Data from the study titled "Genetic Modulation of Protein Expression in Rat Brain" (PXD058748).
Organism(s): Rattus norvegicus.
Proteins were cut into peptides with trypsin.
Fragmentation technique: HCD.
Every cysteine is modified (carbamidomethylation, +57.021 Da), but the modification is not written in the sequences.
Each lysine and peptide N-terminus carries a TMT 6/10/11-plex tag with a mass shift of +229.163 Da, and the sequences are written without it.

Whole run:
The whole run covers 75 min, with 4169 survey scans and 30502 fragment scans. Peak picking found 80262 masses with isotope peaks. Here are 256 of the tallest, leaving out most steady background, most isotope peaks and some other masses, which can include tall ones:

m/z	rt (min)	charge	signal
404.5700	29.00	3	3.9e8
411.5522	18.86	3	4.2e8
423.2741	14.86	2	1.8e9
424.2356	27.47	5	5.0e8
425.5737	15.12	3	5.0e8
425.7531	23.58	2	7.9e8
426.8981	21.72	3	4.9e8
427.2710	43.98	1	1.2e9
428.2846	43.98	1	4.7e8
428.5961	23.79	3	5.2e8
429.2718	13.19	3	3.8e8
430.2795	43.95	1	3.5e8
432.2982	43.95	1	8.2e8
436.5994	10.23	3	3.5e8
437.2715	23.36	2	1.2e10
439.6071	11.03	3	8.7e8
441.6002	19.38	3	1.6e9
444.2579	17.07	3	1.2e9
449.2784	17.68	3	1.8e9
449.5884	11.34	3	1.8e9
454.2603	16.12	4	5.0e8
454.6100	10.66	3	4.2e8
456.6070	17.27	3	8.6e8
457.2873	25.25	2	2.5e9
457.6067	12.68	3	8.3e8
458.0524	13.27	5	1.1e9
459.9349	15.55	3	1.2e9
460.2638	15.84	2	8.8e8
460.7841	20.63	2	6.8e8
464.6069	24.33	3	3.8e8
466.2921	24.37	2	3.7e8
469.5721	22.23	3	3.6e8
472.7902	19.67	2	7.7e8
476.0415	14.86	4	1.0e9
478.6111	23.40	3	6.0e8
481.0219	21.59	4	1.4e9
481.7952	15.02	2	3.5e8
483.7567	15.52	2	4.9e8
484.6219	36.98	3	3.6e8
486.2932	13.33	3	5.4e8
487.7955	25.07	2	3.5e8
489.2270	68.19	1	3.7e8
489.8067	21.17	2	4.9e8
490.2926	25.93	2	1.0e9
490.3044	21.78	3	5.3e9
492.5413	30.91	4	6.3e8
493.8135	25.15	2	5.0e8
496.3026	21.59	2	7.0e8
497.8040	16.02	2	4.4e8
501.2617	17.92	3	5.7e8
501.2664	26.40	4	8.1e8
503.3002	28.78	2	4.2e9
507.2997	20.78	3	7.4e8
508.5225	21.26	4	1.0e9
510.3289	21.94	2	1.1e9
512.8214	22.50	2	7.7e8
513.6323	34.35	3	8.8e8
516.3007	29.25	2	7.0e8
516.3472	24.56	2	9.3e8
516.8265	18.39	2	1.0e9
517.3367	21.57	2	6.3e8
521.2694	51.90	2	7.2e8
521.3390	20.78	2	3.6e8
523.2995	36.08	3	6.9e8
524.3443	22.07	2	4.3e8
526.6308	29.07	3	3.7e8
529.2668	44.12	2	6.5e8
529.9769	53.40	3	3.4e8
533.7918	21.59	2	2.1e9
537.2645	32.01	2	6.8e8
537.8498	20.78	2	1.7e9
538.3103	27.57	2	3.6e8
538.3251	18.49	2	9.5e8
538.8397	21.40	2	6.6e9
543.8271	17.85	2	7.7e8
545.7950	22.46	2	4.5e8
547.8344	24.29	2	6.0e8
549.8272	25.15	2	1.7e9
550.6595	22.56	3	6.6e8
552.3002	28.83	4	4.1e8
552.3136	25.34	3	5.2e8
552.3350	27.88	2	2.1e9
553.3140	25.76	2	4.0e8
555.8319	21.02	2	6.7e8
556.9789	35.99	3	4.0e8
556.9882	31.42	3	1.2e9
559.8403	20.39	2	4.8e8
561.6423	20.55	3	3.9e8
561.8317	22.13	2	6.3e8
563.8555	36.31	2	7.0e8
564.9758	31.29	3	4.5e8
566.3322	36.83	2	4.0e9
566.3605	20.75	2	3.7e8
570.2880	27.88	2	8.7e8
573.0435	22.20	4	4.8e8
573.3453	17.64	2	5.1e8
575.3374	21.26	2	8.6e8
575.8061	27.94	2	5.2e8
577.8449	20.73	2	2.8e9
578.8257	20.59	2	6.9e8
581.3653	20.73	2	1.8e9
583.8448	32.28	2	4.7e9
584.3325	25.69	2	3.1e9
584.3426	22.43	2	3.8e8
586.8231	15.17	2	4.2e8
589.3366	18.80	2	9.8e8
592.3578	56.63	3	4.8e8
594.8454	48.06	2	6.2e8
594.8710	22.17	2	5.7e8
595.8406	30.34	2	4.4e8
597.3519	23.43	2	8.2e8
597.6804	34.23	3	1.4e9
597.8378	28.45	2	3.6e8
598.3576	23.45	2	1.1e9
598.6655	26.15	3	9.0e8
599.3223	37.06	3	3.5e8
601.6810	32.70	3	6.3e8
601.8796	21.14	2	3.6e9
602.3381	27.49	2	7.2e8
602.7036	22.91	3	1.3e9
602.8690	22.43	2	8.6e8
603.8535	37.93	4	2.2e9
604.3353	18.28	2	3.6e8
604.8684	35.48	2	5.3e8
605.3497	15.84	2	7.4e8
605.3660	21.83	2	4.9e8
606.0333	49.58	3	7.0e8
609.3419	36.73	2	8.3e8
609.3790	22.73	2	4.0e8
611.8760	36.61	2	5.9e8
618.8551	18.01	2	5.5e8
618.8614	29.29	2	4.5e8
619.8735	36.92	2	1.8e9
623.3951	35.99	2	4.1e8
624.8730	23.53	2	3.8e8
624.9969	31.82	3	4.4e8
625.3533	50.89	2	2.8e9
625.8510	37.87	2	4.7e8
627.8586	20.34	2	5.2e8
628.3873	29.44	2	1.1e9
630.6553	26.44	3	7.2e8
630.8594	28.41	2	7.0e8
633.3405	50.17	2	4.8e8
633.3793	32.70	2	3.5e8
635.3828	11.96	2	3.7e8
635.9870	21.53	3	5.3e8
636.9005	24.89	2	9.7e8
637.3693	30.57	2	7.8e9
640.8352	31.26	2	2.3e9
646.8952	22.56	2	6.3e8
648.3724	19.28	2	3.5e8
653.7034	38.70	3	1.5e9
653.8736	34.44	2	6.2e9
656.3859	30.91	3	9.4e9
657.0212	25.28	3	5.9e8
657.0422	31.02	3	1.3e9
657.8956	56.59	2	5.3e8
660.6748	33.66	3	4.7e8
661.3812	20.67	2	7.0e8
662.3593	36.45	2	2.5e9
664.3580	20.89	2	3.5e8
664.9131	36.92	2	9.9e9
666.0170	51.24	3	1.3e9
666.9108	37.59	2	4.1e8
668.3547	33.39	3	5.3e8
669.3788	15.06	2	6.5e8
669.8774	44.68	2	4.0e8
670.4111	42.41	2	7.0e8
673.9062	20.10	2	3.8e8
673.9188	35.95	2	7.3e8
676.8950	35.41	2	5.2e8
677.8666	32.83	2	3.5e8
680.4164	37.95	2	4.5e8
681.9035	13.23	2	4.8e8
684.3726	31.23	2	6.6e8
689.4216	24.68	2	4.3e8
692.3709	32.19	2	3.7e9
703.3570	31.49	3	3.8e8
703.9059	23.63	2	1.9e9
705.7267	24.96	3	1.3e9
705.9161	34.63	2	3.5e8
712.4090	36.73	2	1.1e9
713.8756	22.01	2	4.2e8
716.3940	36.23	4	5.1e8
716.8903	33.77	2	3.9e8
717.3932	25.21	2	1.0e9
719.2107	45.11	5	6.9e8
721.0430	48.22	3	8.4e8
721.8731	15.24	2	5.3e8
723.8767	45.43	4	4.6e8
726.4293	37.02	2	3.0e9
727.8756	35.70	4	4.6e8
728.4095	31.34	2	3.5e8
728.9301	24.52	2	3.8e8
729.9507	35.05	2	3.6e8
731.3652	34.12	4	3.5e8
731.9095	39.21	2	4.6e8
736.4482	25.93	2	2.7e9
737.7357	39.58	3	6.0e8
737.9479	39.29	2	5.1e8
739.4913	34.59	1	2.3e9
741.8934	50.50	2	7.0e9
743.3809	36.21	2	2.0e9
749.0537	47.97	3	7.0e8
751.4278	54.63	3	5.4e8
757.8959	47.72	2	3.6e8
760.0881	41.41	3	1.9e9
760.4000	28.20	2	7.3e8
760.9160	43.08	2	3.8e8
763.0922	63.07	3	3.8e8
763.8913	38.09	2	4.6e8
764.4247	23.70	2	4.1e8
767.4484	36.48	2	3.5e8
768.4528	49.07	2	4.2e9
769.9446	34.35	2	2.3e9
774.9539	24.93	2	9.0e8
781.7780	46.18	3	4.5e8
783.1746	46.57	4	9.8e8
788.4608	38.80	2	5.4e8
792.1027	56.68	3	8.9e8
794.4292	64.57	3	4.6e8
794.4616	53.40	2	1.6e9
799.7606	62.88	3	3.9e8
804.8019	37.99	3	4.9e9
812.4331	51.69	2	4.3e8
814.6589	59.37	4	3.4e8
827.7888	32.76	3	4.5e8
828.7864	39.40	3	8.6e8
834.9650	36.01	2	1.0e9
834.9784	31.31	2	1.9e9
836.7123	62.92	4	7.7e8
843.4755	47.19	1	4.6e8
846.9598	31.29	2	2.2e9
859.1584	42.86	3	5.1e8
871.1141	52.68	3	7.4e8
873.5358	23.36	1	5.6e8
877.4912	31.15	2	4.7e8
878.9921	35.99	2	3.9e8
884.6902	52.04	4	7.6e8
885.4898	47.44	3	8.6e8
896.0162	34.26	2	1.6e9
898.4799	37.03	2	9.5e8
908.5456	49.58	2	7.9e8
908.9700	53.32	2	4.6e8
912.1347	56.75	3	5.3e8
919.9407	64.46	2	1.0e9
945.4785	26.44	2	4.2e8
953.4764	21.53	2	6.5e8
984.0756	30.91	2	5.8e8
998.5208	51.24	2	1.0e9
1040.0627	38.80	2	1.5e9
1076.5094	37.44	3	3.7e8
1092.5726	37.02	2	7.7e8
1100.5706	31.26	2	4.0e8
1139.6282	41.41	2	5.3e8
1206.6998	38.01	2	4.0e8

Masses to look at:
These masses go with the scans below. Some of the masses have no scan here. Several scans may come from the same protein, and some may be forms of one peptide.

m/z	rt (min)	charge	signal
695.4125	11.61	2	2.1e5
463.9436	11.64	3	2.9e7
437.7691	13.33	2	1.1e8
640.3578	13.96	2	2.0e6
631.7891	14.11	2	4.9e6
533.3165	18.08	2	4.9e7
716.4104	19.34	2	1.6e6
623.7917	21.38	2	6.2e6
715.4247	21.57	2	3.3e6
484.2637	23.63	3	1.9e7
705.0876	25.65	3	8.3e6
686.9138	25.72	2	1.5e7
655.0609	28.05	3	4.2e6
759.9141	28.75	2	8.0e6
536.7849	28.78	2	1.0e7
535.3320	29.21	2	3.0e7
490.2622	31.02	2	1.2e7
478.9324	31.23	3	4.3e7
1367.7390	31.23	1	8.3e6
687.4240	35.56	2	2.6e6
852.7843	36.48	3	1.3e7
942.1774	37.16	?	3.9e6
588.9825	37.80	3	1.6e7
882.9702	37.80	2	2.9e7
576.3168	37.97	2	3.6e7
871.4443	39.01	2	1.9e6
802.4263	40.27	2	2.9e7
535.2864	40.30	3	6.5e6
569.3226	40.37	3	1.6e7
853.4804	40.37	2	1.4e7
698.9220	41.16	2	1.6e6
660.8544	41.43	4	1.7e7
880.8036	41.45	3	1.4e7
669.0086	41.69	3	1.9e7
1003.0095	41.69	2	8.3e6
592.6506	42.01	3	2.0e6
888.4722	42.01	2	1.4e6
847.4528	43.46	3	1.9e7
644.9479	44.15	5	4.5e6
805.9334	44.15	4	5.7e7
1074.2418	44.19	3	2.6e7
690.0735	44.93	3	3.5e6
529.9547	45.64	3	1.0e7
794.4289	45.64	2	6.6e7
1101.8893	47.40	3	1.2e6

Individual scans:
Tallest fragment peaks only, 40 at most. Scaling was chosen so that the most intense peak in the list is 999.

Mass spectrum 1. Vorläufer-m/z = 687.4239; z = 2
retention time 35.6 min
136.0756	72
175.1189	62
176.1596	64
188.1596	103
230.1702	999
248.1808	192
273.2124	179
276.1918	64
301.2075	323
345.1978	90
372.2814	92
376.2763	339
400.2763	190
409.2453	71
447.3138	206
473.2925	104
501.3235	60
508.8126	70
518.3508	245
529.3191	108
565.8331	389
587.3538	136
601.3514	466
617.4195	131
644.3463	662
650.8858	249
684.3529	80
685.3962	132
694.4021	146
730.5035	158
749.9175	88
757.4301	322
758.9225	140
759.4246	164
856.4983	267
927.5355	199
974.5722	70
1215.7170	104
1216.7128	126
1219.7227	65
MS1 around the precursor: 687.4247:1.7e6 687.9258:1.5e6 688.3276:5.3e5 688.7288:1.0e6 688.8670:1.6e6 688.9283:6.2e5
Matches: {"ALDDIQIK": "95%"}
Fragment annotation: [(230.1702, "tag ion"), (273.2124, "a1"), (301.2075, "b1"), (376.2763, "y1"), (501.3235, "a3"), (529.3191, "b3"), (617.4195, "y3"), (644.3463, "b4"), (730.5035, "y4"), (757.4301, "b5")]

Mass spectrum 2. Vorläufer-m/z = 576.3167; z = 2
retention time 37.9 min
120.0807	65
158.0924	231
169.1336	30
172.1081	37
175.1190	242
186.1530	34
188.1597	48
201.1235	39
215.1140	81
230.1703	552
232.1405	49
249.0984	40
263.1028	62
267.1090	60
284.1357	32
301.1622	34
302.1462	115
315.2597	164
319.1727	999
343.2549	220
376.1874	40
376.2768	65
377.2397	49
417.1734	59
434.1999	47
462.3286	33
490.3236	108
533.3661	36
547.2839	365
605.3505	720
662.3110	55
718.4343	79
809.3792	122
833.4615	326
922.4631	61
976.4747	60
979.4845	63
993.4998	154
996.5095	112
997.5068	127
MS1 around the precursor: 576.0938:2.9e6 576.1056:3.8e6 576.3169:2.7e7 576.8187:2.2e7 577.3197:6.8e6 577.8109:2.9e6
Matches: {"LFDIDSGR": "99%"}
Fragment annotation: [(120.0807, "imm F"), (158.0924, "y1-17"), (175.1190, "y1"), (215.1140, "y2-17"), (230.1703, "tag ion"), (232.1405, "y2"), (263.1028, "FD internal"), (301.1622, "y3-18"), (302.1462, "y3-17"), (315.2597, "a1"), (319.1727, "y3"), (343.2549, "b1"), (376.1874, "FDI internal"), (417.1734, "y4-17"), (434.1999, "y4"), (462.3286, "a2"), (490.3236, "b2"), (547.2839, "y5"), (605.3505, "b3"), (662.3110, "y6"), (718.4343, "b4"), (809.3792, "y7"), (833.4615, "b5")]

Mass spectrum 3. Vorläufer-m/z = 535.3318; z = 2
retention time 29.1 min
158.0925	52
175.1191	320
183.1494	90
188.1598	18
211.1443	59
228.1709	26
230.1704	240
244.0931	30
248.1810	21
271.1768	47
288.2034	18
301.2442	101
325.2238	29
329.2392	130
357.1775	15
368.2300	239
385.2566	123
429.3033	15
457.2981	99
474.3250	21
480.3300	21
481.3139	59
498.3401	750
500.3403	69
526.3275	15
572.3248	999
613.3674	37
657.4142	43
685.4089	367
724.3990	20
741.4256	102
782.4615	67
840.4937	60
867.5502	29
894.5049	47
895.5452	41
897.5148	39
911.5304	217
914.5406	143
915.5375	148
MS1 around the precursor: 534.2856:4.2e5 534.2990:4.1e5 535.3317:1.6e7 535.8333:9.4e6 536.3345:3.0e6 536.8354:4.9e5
Matches: {"VQDLPLR": "99%"}
Fragment annotation: [(158.0925, "y1-17"), (175.1191, "y1"), (183.1494, "LP-28 internal"), (211.1443, "LP internal"), (230.1704, "tag ion"), (244.0931, "QD internal"), (271.1768, "y2-17"), (288.2034, "y2"), (301.2442, "a1"), (329.2392, "b1"), (357.1775, "QDL internal"), (368.2300, "y3-17"), (385.2566, "y3"), (429.3033, "a2"), (457.2981, "b2"), (480.3300, "y4-18"), (481.3139, "y4-17"), (498.3401, "y4"), (526.3275, "p-18(2+)"), (572.3248, "b3"), (613.3674, "y5"), (657.4142, "a4"), (685.4089, "b4"), (724.3990, "y6-17"), (741.4256, "y6"), (782.4615, "b5"), (867.5502, "a6"), (895.5452, "b6")]

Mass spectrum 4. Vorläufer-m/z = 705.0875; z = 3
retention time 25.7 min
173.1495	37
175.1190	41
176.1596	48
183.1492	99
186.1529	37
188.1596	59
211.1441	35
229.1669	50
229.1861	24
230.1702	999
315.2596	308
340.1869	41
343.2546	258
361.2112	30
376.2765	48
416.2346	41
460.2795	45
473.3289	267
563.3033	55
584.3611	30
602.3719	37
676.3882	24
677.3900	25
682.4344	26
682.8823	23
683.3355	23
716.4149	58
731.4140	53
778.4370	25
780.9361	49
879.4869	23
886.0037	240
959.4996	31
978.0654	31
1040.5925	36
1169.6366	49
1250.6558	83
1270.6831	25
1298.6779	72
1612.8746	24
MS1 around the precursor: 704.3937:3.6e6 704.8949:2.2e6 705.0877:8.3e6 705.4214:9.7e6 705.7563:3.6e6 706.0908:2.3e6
Matches: {"IPIESQQKEEPK": "99%"}
Fragment annotation: [(230.1702, "tag ion"), (315.2596, "a1"), (340.1869, "PIE internal"), (343.2546, "b1"), (376.2765, "y1"), (473.3289, "y2"), (584.3611, "y3-18"), (602.3719, "y3"), (682.4344, "b4"), (683.3355, "PIESQQ internal"), (716.4149, "y8(2+)"), (731.4140, "y4"), (780.9361, "y9(2+)"), (886.0037, "y11(2+)")]

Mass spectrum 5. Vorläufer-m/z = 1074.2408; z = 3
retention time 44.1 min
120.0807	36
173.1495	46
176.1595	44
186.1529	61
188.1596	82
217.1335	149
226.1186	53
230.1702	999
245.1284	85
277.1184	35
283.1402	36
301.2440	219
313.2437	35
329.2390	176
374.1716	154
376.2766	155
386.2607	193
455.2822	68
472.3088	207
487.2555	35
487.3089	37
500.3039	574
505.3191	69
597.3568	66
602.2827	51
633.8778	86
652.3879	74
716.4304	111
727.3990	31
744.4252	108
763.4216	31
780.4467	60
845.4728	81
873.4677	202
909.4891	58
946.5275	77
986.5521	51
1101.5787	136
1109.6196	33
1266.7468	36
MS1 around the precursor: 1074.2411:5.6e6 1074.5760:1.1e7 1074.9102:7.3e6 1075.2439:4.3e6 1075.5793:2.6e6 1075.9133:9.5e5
Matches: {"VGNPFELDTQQGPQVDKEQFEK": "99%"}
Fragment annotation: [(120.0807, "imm F"), (217.1335, "PF-28 internal"), (226.1186, "PQ internal"), (230.1702, "tag ion"), (245.1284, "PF internal"), (277.1184, "FE internal"), (283.1402, "QGP internal"), (301.2440, "a1"), (329.2390, "b1"), (374.1716, "PFE internal"), (376.2766, "y1"), (386.2607, "b2"), (472.3088, "a3"), (487.2555, "PFEL internal"), (487.3089, "y2-18"), (500.3039, "b3"), (505.3191, "y2"), (597.3568, "b4"), (602.2827, "PFELD internal"), (633.8778, "y6(2+)"), (652.3879, "y3"), (716.4304, "a5"), (727.3990, "b5-17"), (744.4252, "b5"), (763.4216, "y4-17"), (780.4467, "y4"), (845.4728, "a6"), (873.4677, "b6"), (909.4891, "y5"), (986.5521, "b7"), (1101.5787, "b8"), (1266.7468, "y6")]

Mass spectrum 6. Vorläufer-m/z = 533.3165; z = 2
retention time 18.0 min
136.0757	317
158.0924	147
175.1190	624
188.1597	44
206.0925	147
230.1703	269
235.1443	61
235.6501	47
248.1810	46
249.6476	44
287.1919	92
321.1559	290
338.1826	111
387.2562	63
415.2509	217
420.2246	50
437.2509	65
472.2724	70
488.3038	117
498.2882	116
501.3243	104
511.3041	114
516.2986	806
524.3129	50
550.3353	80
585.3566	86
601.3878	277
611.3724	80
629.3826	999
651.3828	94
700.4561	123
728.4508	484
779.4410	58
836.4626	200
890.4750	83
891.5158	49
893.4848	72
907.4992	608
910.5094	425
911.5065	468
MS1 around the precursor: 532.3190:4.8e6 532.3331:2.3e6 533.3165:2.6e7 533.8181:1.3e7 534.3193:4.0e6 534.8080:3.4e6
Matches: {"GQTLVYR": "99%"}
Fragment annotation: [(136.0757, "imm Y"), (158.0924, "y1-17"), (175.1190, "y1"), (230.1703, "tag ion"), (287.1919, "b1"), (321.1559, "y2-17"), (338.1826, "y2"), (387.2562, "a2"), (415.2509, "b2"), (420.2246, "y3-17"), (437.2509, "y3"), (488.3038, "a3"), (498.2882, "b3-18"), (516.2986, "b3"), (524.3129, "p-18(2+)"), (550.3353, "y4"), (601.3878, "a4"), (611.3724, "b4-18"), (629.3826, "b4"), (651.3828, "y5"), (700.4561, "a5"), (728.4508, "b5"), (779.4410, "y6"), (891.5158, "b6")]

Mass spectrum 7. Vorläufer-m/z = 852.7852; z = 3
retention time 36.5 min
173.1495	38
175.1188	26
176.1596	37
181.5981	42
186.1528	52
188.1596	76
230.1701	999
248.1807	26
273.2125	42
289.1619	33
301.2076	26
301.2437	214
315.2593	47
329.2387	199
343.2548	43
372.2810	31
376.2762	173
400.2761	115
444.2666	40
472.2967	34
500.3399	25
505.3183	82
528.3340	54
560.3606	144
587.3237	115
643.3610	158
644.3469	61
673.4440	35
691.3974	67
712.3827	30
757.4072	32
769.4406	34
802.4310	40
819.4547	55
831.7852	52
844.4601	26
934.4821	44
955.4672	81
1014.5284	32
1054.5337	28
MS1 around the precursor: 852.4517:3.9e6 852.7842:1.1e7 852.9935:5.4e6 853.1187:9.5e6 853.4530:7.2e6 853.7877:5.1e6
Matches: {"VAQDNM(+15.99)DVFKDQWEK": "99%"}
Fragment annotation: [(230.1701, "tag ion"), (301.2437, "a1"), (329.2387, "b1"), (372.2810, "a2"), (376.2762, "y1"), (400.2761, "b2"), (500.3399, "a3"), (505.3183, "y2"), (528.3340, "b3"), (643.3610, "b4"), (691.3974, "y3"), (757.4072, "b5"), (769.4406, "y8(2+)"), (802.4310, "y4-17"), (819.4547, "y4"), (934.4821, "y5"), (955.4672, "b7-64"), (1054.5337, "b8-64")]

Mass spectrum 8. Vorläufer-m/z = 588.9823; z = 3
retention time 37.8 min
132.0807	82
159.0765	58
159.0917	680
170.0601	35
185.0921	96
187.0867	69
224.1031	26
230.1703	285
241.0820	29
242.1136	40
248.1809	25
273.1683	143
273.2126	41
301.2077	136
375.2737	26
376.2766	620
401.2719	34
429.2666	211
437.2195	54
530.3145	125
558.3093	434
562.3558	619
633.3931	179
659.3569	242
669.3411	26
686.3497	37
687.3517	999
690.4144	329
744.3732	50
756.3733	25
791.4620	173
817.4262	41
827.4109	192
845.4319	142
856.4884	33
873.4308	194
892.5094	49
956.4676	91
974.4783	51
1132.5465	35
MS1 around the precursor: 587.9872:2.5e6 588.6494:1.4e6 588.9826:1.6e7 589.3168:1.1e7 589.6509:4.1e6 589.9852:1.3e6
Matches: {"AQEEWTTGAWK": "99%"}
Fragment annotation: [(159.0765, "TG internal"), (159.0917, "imm W"), (230.1703, "tag ion"), (273.1683, "y2-17(2+)"), (273.2126, "a1"), (301.2077, "b1"), (376.2766, "y1"), (401.2719, "a2"), (429.2666, "b2"), (530.3145, "a3"), (558.3093, "b3"), (562.3558, "y2"), (633.3931, "y3"), (659.3569, "a4"), (669.3411, "b4-18"), (687.3517, "b4"), (690.4144, "y4"), (791.4620, "y5"), (845.4319, "a5"), (873.4308, "b5"), (892.5094, "y6"), (956.4676, "b6-18"), (974.4783, "b6"), (1132.5465, "b8")]

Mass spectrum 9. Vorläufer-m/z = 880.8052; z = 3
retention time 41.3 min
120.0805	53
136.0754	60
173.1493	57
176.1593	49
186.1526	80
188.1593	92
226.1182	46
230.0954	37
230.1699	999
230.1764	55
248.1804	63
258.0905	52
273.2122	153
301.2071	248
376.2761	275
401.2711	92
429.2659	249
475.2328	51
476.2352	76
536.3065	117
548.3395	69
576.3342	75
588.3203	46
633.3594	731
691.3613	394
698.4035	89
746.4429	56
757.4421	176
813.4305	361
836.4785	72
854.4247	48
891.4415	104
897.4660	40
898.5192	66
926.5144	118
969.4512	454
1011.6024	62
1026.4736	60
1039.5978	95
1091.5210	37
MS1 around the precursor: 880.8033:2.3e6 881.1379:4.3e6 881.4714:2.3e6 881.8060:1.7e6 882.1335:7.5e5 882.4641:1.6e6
Matches: {"AQFDYDPQKDDLIPCK": "99%"}
Fragment annotation: [(120.0805, "imm F"), (136.0754, "imm Y"), (226.1182, "PQ internal"), (230.0954, "PC-28 internal"), (230.1699, "tag ion"), (258.0905, "PC internal"), (273.2122, "a1"), (301.2071, "b1"), (376.2761, "y1"), (401.2711, "a2"), (429.2659, "b2"), (536.3065, "y2"), (548.3395, "a3"), (576.3342, "b3"), (588.3203, "KDD internal"), (633.3594, "y3"), (691.3613, "b4"), (698.4035, "DPQK internal"), (746.4429, "y4"), (813.4305, "PQKDD internal"), (836.4785, "y10(2+)"), (854.4247, "b5"), (891.4415, "b11(2+)"), (926.5144, "PQKDDL internal"), (969.4512, "b6")]

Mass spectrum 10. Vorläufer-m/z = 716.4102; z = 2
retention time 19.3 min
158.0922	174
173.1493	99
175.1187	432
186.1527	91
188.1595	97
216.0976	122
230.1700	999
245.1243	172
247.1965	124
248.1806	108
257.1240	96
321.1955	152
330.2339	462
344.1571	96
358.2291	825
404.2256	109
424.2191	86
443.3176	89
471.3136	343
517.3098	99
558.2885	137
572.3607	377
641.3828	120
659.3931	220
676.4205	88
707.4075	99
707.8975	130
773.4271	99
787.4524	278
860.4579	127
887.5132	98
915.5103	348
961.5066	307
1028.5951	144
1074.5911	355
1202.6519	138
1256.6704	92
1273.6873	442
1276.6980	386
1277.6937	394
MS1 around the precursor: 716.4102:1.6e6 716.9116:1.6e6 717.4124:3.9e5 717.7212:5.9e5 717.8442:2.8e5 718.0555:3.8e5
Matches: {"QLTSQQLAASR": "99%"}
Fragment annotation: [(158.0922, "y1-17"), (175.1187, "y1"), (216.0976, "SQ internal"), (230.1700, "tag ion"), (245.1243, "y2-17"), (257.1240, "QQ internal"), (330.2339, "a1"), (344.1571, "SQQ internal"), (358.2291, "b1"), (404.2256, "y4"), (443.3176, "a2"), (471.3136, "b2"), (517.3098, "y5"), (572.3607, "b3"), (641.3828, "b4-18"), (659.3931, "b4"), (707.4075, "p-18(2+)"), (707.8975, "p-17(2+)"), (773.4271, "y7"), (787.4524, "b5"), (860.4579, "y8"), (887.5132, "a6"), (915.5103, "b6"), (961.5066, "y9"), (1028.5951, "b7"), (1074.5911, "y10")]

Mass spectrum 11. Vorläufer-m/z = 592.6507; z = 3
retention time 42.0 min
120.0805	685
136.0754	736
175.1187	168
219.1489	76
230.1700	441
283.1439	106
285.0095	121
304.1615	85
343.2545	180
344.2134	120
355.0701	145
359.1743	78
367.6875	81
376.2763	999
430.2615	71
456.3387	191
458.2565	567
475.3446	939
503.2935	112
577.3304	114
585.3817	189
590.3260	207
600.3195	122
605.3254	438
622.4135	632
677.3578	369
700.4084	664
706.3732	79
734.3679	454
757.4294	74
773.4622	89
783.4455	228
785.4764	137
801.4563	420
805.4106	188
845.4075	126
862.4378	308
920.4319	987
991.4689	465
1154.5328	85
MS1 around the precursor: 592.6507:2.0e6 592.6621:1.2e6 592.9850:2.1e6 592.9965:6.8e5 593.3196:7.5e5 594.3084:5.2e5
Matches: {"NNFEADAYFVK": "99%"}
Fragment annotation: [(120.0805, "imm F"), (136.0754, "imm Y"), (230.1700, "tag ion"), (344.2134, "b1"), (376.2763, "y1"), (430.2615, "a2"), (458.2565, "b2"), (475.3446, "y2"), (577.3304, "a3"), (605.3254, "b3"), (622.4135, "y3"), (706.3732, "a4"), (734.3679, "b4"), (785.4764, "y4"), (805.4106, "b5"), (920.4319, "b6"), (991.4689, "b7"), (1154.5328, "b8")]
Probably mixed in: LLEDTLGQSSSQLR (3+, m/z 592.66): y1 175.1187, b2 456.3387, y4 503.2935, b3 585.3817, y5 590.3260, y6 677.3578, b4 700.4084, b5 801.4563, y8 862.4378

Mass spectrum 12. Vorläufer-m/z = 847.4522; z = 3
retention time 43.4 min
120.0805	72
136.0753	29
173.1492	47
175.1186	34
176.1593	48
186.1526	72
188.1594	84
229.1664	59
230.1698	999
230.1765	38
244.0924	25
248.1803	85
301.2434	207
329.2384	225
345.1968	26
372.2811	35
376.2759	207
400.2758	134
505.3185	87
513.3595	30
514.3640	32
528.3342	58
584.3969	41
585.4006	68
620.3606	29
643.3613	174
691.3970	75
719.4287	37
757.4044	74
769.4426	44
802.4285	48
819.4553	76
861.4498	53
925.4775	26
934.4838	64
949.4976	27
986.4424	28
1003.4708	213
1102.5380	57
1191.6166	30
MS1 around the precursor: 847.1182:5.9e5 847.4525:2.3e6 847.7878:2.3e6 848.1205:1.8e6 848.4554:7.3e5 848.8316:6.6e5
Against scan 7, this peptide measures about 16.00 Da lighter. Shared peaks include that scan's b4, b5, y1, y2, y3, y4, y5 and y8(2+).
Matches: {"VAQDNMDVFKDQWEK": "99%"}
Fragment annotation: [(120.0805, "imm F"), (230.1698, "tag ion"), (244.0924, "QD internal"), (301.2434, "a1"), (329.2384, "b1"), (372.2811, "a2"), (376.2759, "y1"), (400.2758, "b2"), (505.3185, "y2"), (528.3342, "b3"), (620.3606, "FKD internal"), (643.3613, "b4"), (691.3970, "y3"), (719.4287, "DVFK internal"), (757.4044, "b5"), (769.4426, "y8(2+)"), (802.4285, "y4-17"), (819.4553, "y4"), (861.4498, "b11(2+)"), (925.4775, "b12(2+)"), (934.4838, "y5"), (949.4976, "y11(2+)"), (986.4424, "b7-17"), (1003.4708, "b7"), (1102.5380, "b8")]

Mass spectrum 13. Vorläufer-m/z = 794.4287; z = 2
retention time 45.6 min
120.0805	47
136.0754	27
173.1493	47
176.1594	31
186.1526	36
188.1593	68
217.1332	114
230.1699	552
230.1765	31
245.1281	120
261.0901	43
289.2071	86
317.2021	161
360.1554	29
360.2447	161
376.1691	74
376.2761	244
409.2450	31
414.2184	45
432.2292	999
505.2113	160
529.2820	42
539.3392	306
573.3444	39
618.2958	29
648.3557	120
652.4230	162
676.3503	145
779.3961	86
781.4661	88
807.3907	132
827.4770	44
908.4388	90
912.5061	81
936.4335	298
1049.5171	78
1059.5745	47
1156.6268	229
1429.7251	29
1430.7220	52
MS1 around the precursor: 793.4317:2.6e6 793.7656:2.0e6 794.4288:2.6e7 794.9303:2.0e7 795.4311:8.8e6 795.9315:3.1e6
Matches: {"SDPFMEIYK": "99%"}
Fragment annotation: [(120.0805, "imm F"), (136.0754, "imm Y"), (217.1332, "PF-28 internal"), (230.1699, "tag ion"), (245.1281, "PF internal"), (261.0901, "ME internal"), (289.2071, "a1"), (317.2021, "b1"), (360.1554, "DPF internal"), (376.1691, "PFM internal"), (376.2761, "y1"), (414.2184, "b2-18"), (432.2292, "b2"), (505.2113, "PFME internal"), (529.2820, "b3"), (539.3392, "y2"), (618.2958, "PFMEI internal"), (648.3557, "a4"), (652.4230, "y3"), (676.3503, "b4"), (779.3961, "a5"), (781.4661, "y4"), (807.3907, "b5"), (908.4388, "a6"), (912.5061, "y5"), (936.4335, "b6"), (1049.5171, "b7"), (1059.5745, "y6"), (1156.6268, "y7")]

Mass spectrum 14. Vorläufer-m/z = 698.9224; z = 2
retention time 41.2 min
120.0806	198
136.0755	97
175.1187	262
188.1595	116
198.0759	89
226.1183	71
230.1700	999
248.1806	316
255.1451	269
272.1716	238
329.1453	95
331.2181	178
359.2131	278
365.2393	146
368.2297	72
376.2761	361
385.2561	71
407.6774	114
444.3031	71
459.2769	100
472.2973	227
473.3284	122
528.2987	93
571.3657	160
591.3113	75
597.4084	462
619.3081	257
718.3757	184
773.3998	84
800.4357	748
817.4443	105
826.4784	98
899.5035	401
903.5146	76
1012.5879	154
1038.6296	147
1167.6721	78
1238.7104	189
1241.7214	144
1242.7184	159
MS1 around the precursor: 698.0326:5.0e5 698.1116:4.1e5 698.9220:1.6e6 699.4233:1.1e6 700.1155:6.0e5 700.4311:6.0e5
Matches: {"ELVNDVILPR": "99%"}
Fragment annotation: [(175.1187, "y1"), (230.1700, "tag ion"), (255.1451, "y2-17"), (272.1716, "y2"), (329.1453, "VND internal"), (331.2181, "a1"), (359.2131, "b1"), (368.2297, "y3-17"), (385.2561, "y3"), (444.3031, "a2"), (472.2973, "b2"), (571.3657, "b3"), (597.4084, "y5"), (800.4357, "b5"), (826.4784, "y7"), (899.5035, "b6"), (1012.5879, "b7"), (1038.6296, "y9")]

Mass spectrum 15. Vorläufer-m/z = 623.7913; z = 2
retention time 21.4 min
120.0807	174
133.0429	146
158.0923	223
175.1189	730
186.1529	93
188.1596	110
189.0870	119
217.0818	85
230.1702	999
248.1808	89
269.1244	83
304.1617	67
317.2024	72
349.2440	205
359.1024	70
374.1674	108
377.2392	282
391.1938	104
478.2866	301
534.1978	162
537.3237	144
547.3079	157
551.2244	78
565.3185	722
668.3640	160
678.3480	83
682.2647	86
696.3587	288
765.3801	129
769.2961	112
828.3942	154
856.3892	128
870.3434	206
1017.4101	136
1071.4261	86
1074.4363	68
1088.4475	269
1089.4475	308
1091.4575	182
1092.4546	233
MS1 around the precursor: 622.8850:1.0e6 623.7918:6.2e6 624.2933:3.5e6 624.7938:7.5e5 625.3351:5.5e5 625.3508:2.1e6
Matches: {"FTSMCSER": "99%"}
Fragment annotation: [(120.0807, "imm F"), (133.0429, "imm C(cam)"), (158.0923, "y1-17"), (175.1189, "y1"), (189.0870, "TS internal"), (217.0818, "SE internal"), (230.1702, "tag ion"), (304.1617, "y2"), (349.2440, "a1"), (374.1674, "y3-17"), (377.2392, "b1"), (391.1938, "y3"), (478.2866, "b2"), (534.1978, "y4-17"), (537.3237, "a3"), (547.3079, "b3-18"), (551.2244, "y4"), (565.3185, "b3"), (668.3640, "a4"), (678.3480, "b4-18"), (682.2647, "y5"), (696.3587, "b4"), (769.2961, "y6"), (828.3942, "a5"), (856.3892, "b5"), (870.3434, "y7")]

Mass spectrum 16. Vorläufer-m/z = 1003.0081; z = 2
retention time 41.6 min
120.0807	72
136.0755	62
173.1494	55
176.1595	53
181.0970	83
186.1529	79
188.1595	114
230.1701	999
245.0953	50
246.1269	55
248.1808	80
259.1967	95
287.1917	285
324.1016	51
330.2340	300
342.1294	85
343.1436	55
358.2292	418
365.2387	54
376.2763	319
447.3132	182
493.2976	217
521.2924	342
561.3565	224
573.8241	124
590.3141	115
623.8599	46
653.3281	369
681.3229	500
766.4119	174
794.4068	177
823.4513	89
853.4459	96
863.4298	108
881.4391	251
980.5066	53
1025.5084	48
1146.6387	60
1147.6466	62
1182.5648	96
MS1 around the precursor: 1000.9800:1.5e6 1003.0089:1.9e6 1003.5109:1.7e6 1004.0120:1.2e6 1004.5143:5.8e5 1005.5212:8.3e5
Matches: {"GAYCLSVSDFDNAK": "99%"}
Fragment annotation: [(120.0807, "imm F"), (136.0755, "imm Y"), (230.1701, "tag ion"), (259.1967, "a1"), (287.1917, "b1"), (324.1016, "YC internal"), (330.2340, "a2"), (358.2292, "b2"), (376.2763, "y1"), (447.3132, "y2"), (493.2976, "a3"), (521.2924, "b3"), (561.3565, "y3"), (653.3281, "a4"), (681.3229, "b4"), (766.4119, "a5"), (794.4068, "b5"), (823.4513, "y5"), (853.4459, "a6"), (863.4298, "b6-18"), (881.4391, "b6"), (980.5066, "b7"), (1025.5084, "y7"), (1182.5648, "b9")]

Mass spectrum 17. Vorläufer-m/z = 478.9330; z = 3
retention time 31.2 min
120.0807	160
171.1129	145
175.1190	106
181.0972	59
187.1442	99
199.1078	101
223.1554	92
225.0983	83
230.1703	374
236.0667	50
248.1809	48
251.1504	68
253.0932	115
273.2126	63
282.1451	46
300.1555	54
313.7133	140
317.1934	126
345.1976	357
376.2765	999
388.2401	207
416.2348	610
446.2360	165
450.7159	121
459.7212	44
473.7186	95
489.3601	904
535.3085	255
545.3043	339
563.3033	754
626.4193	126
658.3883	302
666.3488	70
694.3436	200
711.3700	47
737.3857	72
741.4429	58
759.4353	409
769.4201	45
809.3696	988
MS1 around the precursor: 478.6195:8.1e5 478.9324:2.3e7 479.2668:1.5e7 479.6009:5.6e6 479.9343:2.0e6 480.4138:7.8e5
Matches: {"DAFMDHLK": "99%"}
Fragment annotation: [(120.0807, "imm F"), (223.1554, "HL-28 internal"), (225.0983, "DH-28 internal"), (230.1703, "tag ion"), (251.1504, "HL internal"), (253.0932, "DH internal"), (313.7133, "y3(2+)"), (345.1976, "b1"), (376.2765, "y1"), (388.2401, "a2"), (416.2348, "b2"), (473.7186, "b6(2+)"), (489.3601, "y2"), (535.3085, "a3"), (563.3033, "b3"), (626.4193, "y3"), (666.3488, "a4"), (694.3436, "b4"), (741.4429, "y4"), (809.3696, "b5")]

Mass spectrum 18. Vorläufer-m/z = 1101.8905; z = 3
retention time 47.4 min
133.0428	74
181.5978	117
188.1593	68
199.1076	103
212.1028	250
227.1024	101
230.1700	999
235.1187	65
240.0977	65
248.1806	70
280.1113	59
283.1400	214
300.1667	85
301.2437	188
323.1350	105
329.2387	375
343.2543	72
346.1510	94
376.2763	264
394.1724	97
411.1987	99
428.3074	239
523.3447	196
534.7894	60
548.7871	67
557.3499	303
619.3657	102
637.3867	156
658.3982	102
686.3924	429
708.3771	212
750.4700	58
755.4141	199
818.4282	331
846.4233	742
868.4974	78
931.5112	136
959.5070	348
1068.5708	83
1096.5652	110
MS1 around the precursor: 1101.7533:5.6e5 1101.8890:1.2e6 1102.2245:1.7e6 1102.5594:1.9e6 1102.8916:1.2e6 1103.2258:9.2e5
Matches: {"VVEECLHPEPNAQQEVGTCFLNFK": "90%"}
Fragment annotation: [(133.0428, "imm C(cam)"), (199.1076, "PE-28 internal"), (212.1028, "PN internal"), (227.1024, "PE internal"), (230.1700, "tag ion"), (235.1187, "HP internal"), (283.1400, "PNA internal"), (301.2437, "a1"), (329.2387, "b1"), (376.2763, "y1"), (411.1987, "PNAQ internal"), (428.3074, "b2"), (523.3447, "y2"), (548.7871, "b7(2+)"), (557.3499, "b3"), (637.3867, "y3"), (658.3982, "a4"), (686.3924, "b4"), (750.4700, "y4"), (818.4282, "a5"), (846.4233, "b5"), (931.5112, "a6"), (959.5070, "b6"), (1068.5708, "a7"), (1096.5652, "b7")]

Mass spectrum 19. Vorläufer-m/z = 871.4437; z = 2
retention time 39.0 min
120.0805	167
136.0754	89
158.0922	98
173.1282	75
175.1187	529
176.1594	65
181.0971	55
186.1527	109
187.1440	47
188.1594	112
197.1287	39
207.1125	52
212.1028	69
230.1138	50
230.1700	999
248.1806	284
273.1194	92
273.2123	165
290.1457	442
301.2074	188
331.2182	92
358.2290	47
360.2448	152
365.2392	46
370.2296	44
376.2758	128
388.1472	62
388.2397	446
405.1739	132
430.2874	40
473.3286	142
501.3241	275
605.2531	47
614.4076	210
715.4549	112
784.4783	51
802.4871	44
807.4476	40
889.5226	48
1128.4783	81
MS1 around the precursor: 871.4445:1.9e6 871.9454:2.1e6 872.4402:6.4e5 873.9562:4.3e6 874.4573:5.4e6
Matches: {"ASILTSSFTAEDDR": "99%"}
Fragment annotation: [(120.0805, "imm F"), (158.0922, "y1-17"), (175.1187, "y1"), (230.1700, "tag ion"), (273.1194, "y2-17"), (273.2123, "a1"), (290.1457, "y2"), (301.2074, "b1"), (360.2448, "a2"), (370.2296, "b2-18"), (388.1472, "y3-17"), (388.2397, "b2"), (405.1739, "y3"), (473.3286, "a3"), (501.3241, "b3"), (605.2531, "y5"), (614.4076, "b4"), (715.4549, "b5"), (784.4783, "b6-18"), (802.4871, "b6"), (889.5226, "b7"), (1128.4783, "y10")]

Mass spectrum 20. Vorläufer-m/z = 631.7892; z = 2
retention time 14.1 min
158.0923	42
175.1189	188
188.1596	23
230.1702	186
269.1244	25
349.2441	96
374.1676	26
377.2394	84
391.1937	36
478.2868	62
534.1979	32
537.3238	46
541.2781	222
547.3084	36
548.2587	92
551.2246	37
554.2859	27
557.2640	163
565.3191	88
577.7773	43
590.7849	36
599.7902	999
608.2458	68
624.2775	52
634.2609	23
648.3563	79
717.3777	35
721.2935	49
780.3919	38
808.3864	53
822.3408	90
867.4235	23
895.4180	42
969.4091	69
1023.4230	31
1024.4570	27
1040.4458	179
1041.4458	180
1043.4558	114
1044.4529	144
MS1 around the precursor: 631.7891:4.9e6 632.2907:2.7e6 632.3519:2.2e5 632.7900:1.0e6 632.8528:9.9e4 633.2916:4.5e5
Relative to scan 15, this peptide measures about 16.00 Da heavier. Shared peaks include scan 15's b1, b2, b3, y1, y3 and y4.
Matches: {"FTSM(+15.99)CSER": "99%"}
Fragment annotation: [(158.0923, "y1-17"), (175.1189, "y1"), (230.1702, "tag ion"), (349.2441, "a1"), (374.1676, "y3-17"), (377.2394, "b1"), (391.1937, "y3"), (478.2868, "b2"), (534.1979, "y4-17"), (537.3238, "a3"), (547.3084, "b3-18"), (551.2246, "y4"), (565.3191, "b3"), (599.7902, "p-64(2+)"), (634.2609, "y5-64"), (648.3563, "b4-64"), (721.2935, "y6-64"), (808.3864, "b5-64"), (822.3408, "y7-64"), (895.4180, "b6-64"), (1024.4570, "b7-64")]

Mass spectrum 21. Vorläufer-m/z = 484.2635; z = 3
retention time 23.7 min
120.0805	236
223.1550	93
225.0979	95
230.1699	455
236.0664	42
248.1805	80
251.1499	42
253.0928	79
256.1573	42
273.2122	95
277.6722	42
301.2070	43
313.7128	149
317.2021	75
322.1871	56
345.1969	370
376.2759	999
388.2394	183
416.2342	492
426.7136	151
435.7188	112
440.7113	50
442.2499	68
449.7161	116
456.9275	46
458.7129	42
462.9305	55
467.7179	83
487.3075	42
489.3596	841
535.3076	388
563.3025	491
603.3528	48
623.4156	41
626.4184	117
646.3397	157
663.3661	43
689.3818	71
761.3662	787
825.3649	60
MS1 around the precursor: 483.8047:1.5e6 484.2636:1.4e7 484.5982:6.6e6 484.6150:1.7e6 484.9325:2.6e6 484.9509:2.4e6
Relative to scan 17, the neutral mass is about 15.99 Da heavier. Recurring here: scan 17's b1, b2, b3, y1, y2, y3 and y3(2+). Moved by the same mass: scan 17's b5 to 825.3649.
Matches: {"DAFM(+15.99)DHLK": "99%"}
Fragment annotation: [(120.0805, "imm F"), (223.1550, "HL-28 internal"), (225.0979, "DH-28 internal"), (230.1699, "tag ion"), (251.1499, "HL internal"), (253.0928, "DH internal"), (313.7128, "y3(2+)"), (317.2021, "a1"), (345.1969, "b1"), (376.2759, "y1"), (388.2394, "a2"), (416.2342, "b2"), (462.9305, "p-64(3+)"), (489.3596, "y2"), (535.3076, "a3"), (563.3025, "b3"), (626.4184, "y3"), (646.3397, "b4-64"), (761.3662, "b5-64"), (825.3649, "b5")]

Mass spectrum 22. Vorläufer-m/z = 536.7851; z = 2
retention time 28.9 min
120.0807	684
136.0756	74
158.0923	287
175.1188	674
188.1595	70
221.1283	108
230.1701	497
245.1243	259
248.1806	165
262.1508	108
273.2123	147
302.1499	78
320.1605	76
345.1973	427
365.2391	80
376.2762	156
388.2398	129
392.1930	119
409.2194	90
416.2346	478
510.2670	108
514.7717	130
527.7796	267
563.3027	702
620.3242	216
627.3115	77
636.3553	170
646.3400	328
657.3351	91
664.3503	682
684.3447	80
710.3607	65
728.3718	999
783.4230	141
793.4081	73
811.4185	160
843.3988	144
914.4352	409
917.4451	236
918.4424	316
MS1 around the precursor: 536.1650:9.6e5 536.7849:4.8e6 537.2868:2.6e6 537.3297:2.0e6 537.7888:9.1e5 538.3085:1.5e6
Matches: {"DAFTFSR": "99%"}
Fragment annotation: [(120.0807, "imm F"), (158.0923, "y1-17"), (175.1188, "y1"), (230.1701, "tag ion"), (245.1243, "y2-17"), (262.1508, "y2"), (302.1499, "AFT-18 internal"), (320.1605, "AFT internal"), (345.1973, "b1"), (388.2398, "a2"), (392.1930, "y3-17"), (409.2194, "y3"), (416.2346, "b2"), (510.2670, "y4"), (527.7796, "p-18(2+)"), (563.3027, "b3"), (636.3553, "a4"), (646.3400, "b4-18"), (657.3351, "y5"), (664.3503, "b4"), (710.3607, "y6-18"), (728.3718, "y6"), (783.4230, "a5"), (793.4081, "b5-18"), (811.4185, "b5")]

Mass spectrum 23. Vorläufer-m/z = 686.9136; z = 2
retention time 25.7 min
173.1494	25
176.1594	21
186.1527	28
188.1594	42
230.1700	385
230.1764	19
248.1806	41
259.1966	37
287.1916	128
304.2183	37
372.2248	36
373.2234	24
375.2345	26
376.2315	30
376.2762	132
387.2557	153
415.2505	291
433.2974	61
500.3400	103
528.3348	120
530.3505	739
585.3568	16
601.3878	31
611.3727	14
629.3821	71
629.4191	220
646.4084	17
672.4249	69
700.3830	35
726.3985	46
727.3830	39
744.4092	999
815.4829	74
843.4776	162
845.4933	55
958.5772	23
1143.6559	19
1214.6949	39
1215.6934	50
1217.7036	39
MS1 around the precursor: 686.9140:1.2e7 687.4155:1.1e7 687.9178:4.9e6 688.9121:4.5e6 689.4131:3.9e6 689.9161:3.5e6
Matches: {"GQLTDVPGK": "99%"}
Fragment annotation: [(230.1700, "tag ion"), (259.1966, "a1"), (287.1916, "b1"), (376.2762, "y1"), (387.2557, "a2"), (415.2505, "b2"), (433.2974, "y2"), (500.3400, "a3"), (528.3348, "b3"), (530.3505, "y3"), (601.3878, "a4"), (611.3727, "b4-18"), (629.3821, "b4"), (629.4191, "y4"), (726.3985, "b5-18"), (727.3830, "b5-17"), (744.4092, "b5"), (815.4829, "a6"), (843.4776, "b6"), (845.4933, "y6"), (958.5772, "y7")]

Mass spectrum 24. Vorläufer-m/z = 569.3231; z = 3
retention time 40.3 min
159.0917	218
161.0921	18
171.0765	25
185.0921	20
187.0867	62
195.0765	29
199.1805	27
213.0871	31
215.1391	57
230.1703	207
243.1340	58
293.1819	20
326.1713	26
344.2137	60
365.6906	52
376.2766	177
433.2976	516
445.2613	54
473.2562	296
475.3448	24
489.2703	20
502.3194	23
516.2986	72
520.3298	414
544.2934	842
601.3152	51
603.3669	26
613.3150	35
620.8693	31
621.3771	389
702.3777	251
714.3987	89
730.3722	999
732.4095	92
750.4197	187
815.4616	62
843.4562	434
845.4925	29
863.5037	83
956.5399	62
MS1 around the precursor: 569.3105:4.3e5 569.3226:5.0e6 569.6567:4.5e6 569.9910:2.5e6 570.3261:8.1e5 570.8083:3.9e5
Matches: {"NEAWILETSGK": "99%"}
Fragment annotation: [(159.0917, "imm W"), (215.1391, "LE-28 internal"), (230.1703, "tag ion"), (243.1340, "LE internal"), (344.2137, "b1"), (376.2766, "y1"), (433.2976, "y2"), (445.2613, "a2"), (473.2562, "b2"), (502.3194, "y3-18"), (516.2986, "a3"), (520.3298, "y3"), (544.2934, "b3"), (603.3669, "y4-18"), (621.3771, "y4"), (702.3777, "a4"), (730.3722, "b4"), (732.4095, "y5-18"), (750.4197, "y5"), (815.4616, "a5"), (843.4562, "b5"), (845.4925, "y6-18"), (863.5037, "y6"), (956.5399, "b6")]

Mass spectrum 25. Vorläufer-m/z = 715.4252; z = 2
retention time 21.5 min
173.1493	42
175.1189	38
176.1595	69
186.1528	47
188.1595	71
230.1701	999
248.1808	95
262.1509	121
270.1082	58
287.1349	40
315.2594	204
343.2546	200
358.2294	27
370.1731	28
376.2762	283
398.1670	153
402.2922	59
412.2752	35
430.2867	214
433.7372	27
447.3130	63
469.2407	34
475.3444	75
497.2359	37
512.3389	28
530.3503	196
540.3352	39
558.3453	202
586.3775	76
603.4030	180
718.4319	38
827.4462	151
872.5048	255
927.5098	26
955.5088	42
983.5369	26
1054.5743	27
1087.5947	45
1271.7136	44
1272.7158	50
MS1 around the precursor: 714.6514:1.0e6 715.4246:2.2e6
Matches: {"LSQPGDQVK": "99%"}
Fragment annotation: [(230.1701, "tag ion"), (270.1082, "PGD internal"), (315.2594, "a1"), (343.2546, "b1"), (370.1731, "SQPG internal"), (376.2762, "y1"), (398.1670, "QPGD internal"), (402.2922, "a2"), (412.2752, "b2-18"), (430.2867, "b2"), (475.3444, "y2"), (497.2359, "PGDQV internal"), (530.3503, "a3"), (540.3352, "b3-18"), (558.3453, "b3"), (586.3775, "y3-17"), (603.4030, "y3"), (718.4319, "y4"), (827.4462, "b6"), (872.5048, "y6"), (927.5098, "a7"), (955.5088, "b7"), (983.5369, "y7-17"), (1054.5743, "b8"), (1087.5947, "y8")]

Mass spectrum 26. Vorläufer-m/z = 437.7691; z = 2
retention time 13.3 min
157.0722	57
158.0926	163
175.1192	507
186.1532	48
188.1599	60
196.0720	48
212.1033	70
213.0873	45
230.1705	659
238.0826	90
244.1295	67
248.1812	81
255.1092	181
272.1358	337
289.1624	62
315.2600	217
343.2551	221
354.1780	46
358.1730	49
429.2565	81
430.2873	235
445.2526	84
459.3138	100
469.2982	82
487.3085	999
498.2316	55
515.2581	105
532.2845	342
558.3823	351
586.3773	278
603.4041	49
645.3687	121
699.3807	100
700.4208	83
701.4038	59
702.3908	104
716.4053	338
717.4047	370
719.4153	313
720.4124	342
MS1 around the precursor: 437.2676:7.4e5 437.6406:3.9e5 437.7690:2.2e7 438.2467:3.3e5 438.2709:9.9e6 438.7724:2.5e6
Matches: no reliable match

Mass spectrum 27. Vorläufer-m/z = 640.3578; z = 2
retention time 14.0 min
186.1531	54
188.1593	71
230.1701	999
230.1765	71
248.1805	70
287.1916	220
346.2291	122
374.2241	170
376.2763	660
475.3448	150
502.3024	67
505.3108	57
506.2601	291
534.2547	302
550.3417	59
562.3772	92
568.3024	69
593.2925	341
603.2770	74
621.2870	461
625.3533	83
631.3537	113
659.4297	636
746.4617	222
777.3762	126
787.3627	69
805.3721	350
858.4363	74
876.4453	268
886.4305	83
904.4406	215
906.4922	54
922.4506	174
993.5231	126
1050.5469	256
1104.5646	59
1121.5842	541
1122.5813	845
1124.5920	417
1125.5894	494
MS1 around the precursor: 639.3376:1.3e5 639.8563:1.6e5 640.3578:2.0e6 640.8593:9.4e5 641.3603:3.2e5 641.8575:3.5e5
Matches: {"GSCSPSVK": "99%"}
Fragment annotation: [(230.1701, "tag ion"), (287.1916, "b1"), (346.2291, "a2"), (374.2241, "b2"), (376.2763, "y1"), (475.3448, "y2"), (506.2601, "a3"), (534.2547, "b3"), (562.3772, "y3"), (593.2925, "a4"), (603.2770, "b4-18"), (621.2870, "b4"), (631.3537, "p-18(2+)"), (659.4297, "y4"), (746.4617, "y5"), (777.3762, "a6"), (787.3627, "b6-18"), (805.3721, "b6"), (876.4453, "a7"), (886.4305, "b7-18"), (904.4406, "b7"), (906.4922, "y6"), (993.5231, "y7")]

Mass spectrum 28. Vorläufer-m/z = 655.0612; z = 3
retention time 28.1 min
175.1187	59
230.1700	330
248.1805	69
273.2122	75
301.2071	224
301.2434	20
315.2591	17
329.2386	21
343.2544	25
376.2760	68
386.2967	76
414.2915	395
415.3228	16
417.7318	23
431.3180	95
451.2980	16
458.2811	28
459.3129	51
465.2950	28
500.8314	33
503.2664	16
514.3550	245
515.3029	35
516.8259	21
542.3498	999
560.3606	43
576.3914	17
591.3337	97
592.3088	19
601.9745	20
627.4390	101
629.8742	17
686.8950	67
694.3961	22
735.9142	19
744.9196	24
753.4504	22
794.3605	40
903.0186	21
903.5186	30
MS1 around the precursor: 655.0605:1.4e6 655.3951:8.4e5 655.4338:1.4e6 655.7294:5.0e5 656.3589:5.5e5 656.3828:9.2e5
Matches: {"LDKNVTEETVK": "90%"}
Fragment annotation: [(230.1700, "tag ion"), (315.2591, "a1"), (343.2544, "b1"), (376.2760, "y1"), (458.2811, "b2"), (465.2950, "b4(2+)"), (576.3914, "y3"), (629.8742, "b7(2+)"), (694.3961, "b8(2+)"), (735.9142, "b9-18(2+)"), (744.9196, "b9(2+)"), (753.4504, "y9(2+)")]

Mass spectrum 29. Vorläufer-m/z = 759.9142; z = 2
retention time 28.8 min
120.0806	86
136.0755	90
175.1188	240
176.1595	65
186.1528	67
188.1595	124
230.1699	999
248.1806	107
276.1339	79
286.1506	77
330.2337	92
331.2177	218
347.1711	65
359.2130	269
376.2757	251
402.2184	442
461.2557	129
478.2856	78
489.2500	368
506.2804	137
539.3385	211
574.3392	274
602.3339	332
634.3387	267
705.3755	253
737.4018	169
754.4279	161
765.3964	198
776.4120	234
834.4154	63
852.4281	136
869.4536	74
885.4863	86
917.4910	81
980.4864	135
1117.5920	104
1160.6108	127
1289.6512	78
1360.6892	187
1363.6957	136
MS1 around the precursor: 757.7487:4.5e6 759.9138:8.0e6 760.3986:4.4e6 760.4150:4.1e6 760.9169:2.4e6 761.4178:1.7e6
Matches: {"EFQAALGGNVQR": "99%"}
Fragment annotation: [(120.0806, "imm F"), (175.1188, "y1"), (230.1699, "tag ion"), (286.1506, "y2-17"), (331.2177, "a1"), (347.1711, "FQA internal"), (359.2130, "b1"), (478.2856, "a2"), (506.2804, "b2"), (634.3387, "b3"), (705.3755, "b4"), (776.4120, "b5"), (885.4863, "y9"), (1117.5920, "b9"), (1160.6108, "y11")]

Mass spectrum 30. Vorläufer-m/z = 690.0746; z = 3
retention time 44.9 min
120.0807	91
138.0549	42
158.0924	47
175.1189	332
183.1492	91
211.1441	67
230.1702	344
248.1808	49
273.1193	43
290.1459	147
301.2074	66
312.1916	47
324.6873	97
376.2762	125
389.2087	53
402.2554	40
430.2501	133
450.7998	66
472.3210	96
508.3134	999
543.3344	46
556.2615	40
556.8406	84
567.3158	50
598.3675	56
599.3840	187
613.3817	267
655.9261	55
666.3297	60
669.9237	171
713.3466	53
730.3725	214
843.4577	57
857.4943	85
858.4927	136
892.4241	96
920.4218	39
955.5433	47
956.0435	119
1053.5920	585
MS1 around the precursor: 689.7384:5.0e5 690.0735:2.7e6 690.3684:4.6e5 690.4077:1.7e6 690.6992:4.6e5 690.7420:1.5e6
Matches: {"AELKDPLLPLTEDR": "99%"}
Fragment annotation: [(158.0924, "y1-17"), (175.1189, "y1"), (183.1492, "PL-28 internal"), (211.1441, "PL internal"), (230.1702, "tag ion"), (273.1193, "y2-17"), (290.1459, "y2"), (301.2074, "b1"), (312.1916, "PLT internal"), (402.2554, "a2"), (430.2501, "b2"), (450.7998, "b4(2+)"), (508.3134, "b5(2+)"), (543.3344, "b3"), (556.2615, "PLTED internal"), (556.8406, "b6(2+)"), (613.3817, "b7(2+)"), (669.9237, "b8(2+)"), (713.3466, "y6-17"), (730.3725, "y6"), (843.4577, "y7"), (1053.5920, "y9")]

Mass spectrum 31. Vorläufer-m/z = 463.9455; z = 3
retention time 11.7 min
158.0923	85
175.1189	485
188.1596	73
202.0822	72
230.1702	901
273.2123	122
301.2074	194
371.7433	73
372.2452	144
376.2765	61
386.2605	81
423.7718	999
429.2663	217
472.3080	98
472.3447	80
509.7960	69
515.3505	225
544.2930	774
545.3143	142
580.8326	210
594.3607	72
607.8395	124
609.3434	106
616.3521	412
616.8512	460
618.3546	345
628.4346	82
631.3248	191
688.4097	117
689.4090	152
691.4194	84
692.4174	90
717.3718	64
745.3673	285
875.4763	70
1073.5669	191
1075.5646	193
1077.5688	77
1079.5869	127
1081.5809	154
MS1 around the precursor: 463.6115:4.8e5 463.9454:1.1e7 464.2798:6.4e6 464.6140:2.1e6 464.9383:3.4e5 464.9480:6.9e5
Matches: {"AAGDSNLKR": "99%"}
Fragment annotation: [(158.0923, "y1-17"), (175.1189, "y1"), (202.0822, "SN internal"), (230.1702, "tag ion"), (273.2123, "a1"), (301.2074, "b1"), (371.7433, "y4-17(2+)"), (372.2452, "b2"), (423.7718, "y5(2+)"), (429.2663, "b3"), (509.7960, "y7(2+)"), (515.3505, "y2-17"), (544.2930, "b4"), (545.3143, "y8(2+)"), (628.4346, "y3-17"), (631.3248, "b5"), (717.3718, "a6"), (745.3673, "b6")]

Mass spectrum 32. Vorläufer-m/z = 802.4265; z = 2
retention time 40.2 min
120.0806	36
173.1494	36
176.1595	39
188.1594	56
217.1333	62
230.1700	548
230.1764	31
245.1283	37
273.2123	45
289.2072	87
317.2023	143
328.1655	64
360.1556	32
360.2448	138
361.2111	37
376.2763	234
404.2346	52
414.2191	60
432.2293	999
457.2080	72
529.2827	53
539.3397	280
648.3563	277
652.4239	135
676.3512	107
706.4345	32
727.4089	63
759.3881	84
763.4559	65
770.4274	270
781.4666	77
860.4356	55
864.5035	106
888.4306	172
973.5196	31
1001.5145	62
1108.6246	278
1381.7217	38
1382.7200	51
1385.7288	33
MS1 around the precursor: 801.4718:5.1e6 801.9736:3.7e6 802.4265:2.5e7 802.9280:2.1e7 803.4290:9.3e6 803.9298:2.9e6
Relative to scan 13, this peptide measures about 16.00 Da heavier. Shared peaks include that scan's b1, b2, b3, b4, y1, y2, y3 and y4.
Matches: {"SDPFM(+15.99)EIYK": "99%"}
Fragment annotation: [(120.0806, "imm F"), (217.1333, "PF-28 internal"), (230.1700, "tag ion"), (245.1283, "PF internal"), (289.2072, "a1"), (317.2023, "b1"), (360.1556, "DPF internal"), (376.2763, "y1"), (404.2346, "a2"), (414.2191, "b2-18"), (432.2293, "b2"), (529.2827, "b3"), (539.3397, "y2"), (648.3563, "a4"), (652.4239, "y3"), (676.3512, "b4"), (759.3881, "b5-64"), (763.4559, "y4-18"), (770.4274, "p-64(2+)"), (781.4666, "y4"), (864.5035, "y5-64"), (888.4306, "b6-64"), (1001.5145, "b7-64"), (1108.6246, "y7-64")]

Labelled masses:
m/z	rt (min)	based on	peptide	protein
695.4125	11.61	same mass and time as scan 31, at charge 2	AAGDSNLKR	Aldh1b1
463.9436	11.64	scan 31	AAGDSNLKR	Aldh1b1
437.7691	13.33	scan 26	unknown	-
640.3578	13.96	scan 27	GSCSPSVK	Dph7
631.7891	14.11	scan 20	FTSM(+15.99)CSER	Prex2
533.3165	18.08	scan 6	GQTLVYR	Lgi3
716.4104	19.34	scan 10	QLTSQQLAASR	Nbeal1
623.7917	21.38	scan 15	FTSMCSER	Prex2
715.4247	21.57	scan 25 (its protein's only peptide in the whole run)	LSQPGDQVK	Serpina3m (rests on one peptide)
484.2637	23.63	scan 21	DAFM(+15.99)DHLK	Srcin1
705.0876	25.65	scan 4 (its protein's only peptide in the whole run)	IPIESQQKEEPK	Amer2 (rests on one peptide)
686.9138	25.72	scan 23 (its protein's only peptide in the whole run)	GQLTDVPGK	Lpcat3 (rests on one peptide)
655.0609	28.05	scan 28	LDKNVTEETVK	Prex2
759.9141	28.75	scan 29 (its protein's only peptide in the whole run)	EFQAALGGNVQR	Extl3 (rests on one peptide)
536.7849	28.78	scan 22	DAFTFSR	Usp32
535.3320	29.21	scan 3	VQDLPLR	Lgi3
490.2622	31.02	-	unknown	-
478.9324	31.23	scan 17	DAFMDHLK	Srcin1
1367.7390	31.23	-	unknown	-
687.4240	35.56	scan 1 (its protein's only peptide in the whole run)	ALDDIQIK	UDP-glucose glycoprotein glucosyltransferase 2 (A0A8I6AAP2) (rests on one peptide)
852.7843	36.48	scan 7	VAQDNM(+15.99)DVFKDQWEK	Ctnna2
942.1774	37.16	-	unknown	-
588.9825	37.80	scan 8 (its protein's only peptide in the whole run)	AQEEWTTGAWK	Scamp5 (rests on one peptide)
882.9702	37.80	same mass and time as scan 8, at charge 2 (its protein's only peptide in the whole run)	AQEEWTTGAWK	Scamp5 (rests on one peptide)
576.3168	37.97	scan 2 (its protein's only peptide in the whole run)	LFDIDSGR	Atp2b4 (rests on one peptide)
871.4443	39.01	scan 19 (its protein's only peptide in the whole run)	ASILTSSFTAEDDR	Nek3 (rests on one peptide)
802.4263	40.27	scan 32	SDPFM(+15.99)EIYK	Cpne6
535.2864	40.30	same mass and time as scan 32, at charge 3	SDPFM(+15.99)EIYK	Cpne6
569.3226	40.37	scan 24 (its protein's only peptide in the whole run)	NEAWILETSGK	Scrn3 (rests on one peptide)
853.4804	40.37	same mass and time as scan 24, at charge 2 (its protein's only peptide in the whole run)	NEAWILETSGK	Scrn3 (rests on one peptide)
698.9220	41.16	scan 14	ELVNDVILPR	Nbeal1
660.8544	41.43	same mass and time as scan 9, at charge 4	AQFDYDPQKDDLIPCK	Mpp1
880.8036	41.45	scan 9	AQFDYDPQKDDLIPCK	Mpp1
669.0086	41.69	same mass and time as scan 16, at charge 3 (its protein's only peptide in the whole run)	GAYCLSVSDFDNAK	Src (rests on one peptide)
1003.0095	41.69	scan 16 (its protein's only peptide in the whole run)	GAYCLSVSDFDNAK	Src (rests on one peptide)
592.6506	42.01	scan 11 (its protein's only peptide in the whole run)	NNFEADAYFVK	Itfg1 (rests on one peptide)
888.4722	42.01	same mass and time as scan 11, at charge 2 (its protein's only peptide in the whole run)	NNFEADAYFVK	Itfg1 (rests on one peptide)
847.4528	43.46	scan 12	VAQDNMDVFKDQWEK	Ctnna2
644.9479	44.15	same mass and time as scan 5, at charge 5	VGNPFELDTQQGPQVDKEQFEK	Aldh1b1
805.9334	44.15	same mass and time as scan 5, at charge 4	VGNPFELDTQQGPQVDKEQFEK	Aldh1b1
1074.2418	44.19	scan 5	VGNPFELDTQQGPQVDKEQFEK	Aldh1b1
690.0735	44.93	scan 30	AELKDPLLPLTEDR	Dph7
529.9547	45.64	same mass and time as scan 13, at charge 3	SDPFMEIYK	Cpne6
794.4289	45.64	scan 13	SDPFMEIYK	Cpne6
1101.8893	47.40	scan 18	VVEECLHPEPNAQQEVGTCFLNFK	Prex2

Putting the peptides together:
- Scans 3 and 6: 2 peptides of Leucine-rich repeat LGI family, member 3 (Lgi3, D3ZN61). These scans cover residues 208-214 and 534-540 of its 548 residues.
- Scans 5 and 31: 2 peptides of Aldehyde dehydrogenase X, mitochondrial (Aldh1b1, Q66HF8). These scans cover residues 275-283 and 350-371 of its 519 residues.
- Scans 10 and 14: 2 peptides of Neurobeachin-like 1 (Nbeal1, A0A8I6AQT8). These scans cover residues 1787-1797 and 2204-2213 of its 2717 residues.
- Scans 15, 18, 20 and 28: 3 peptides of Phosphatidylinositol-3,4,5-trisphosphate-dependent Rac exchange factor 2 (Prex2, A0ABK0L6V7). These scans cover residues 53-63, 82-105 and 877-884 of its 1598 residues.
- Scans 27 and 30: 2 peptides of Diphthine methyltransferase (Dph7, D4A1S8). These scans cover residues 399-412 and 418-425 of its 463 residues.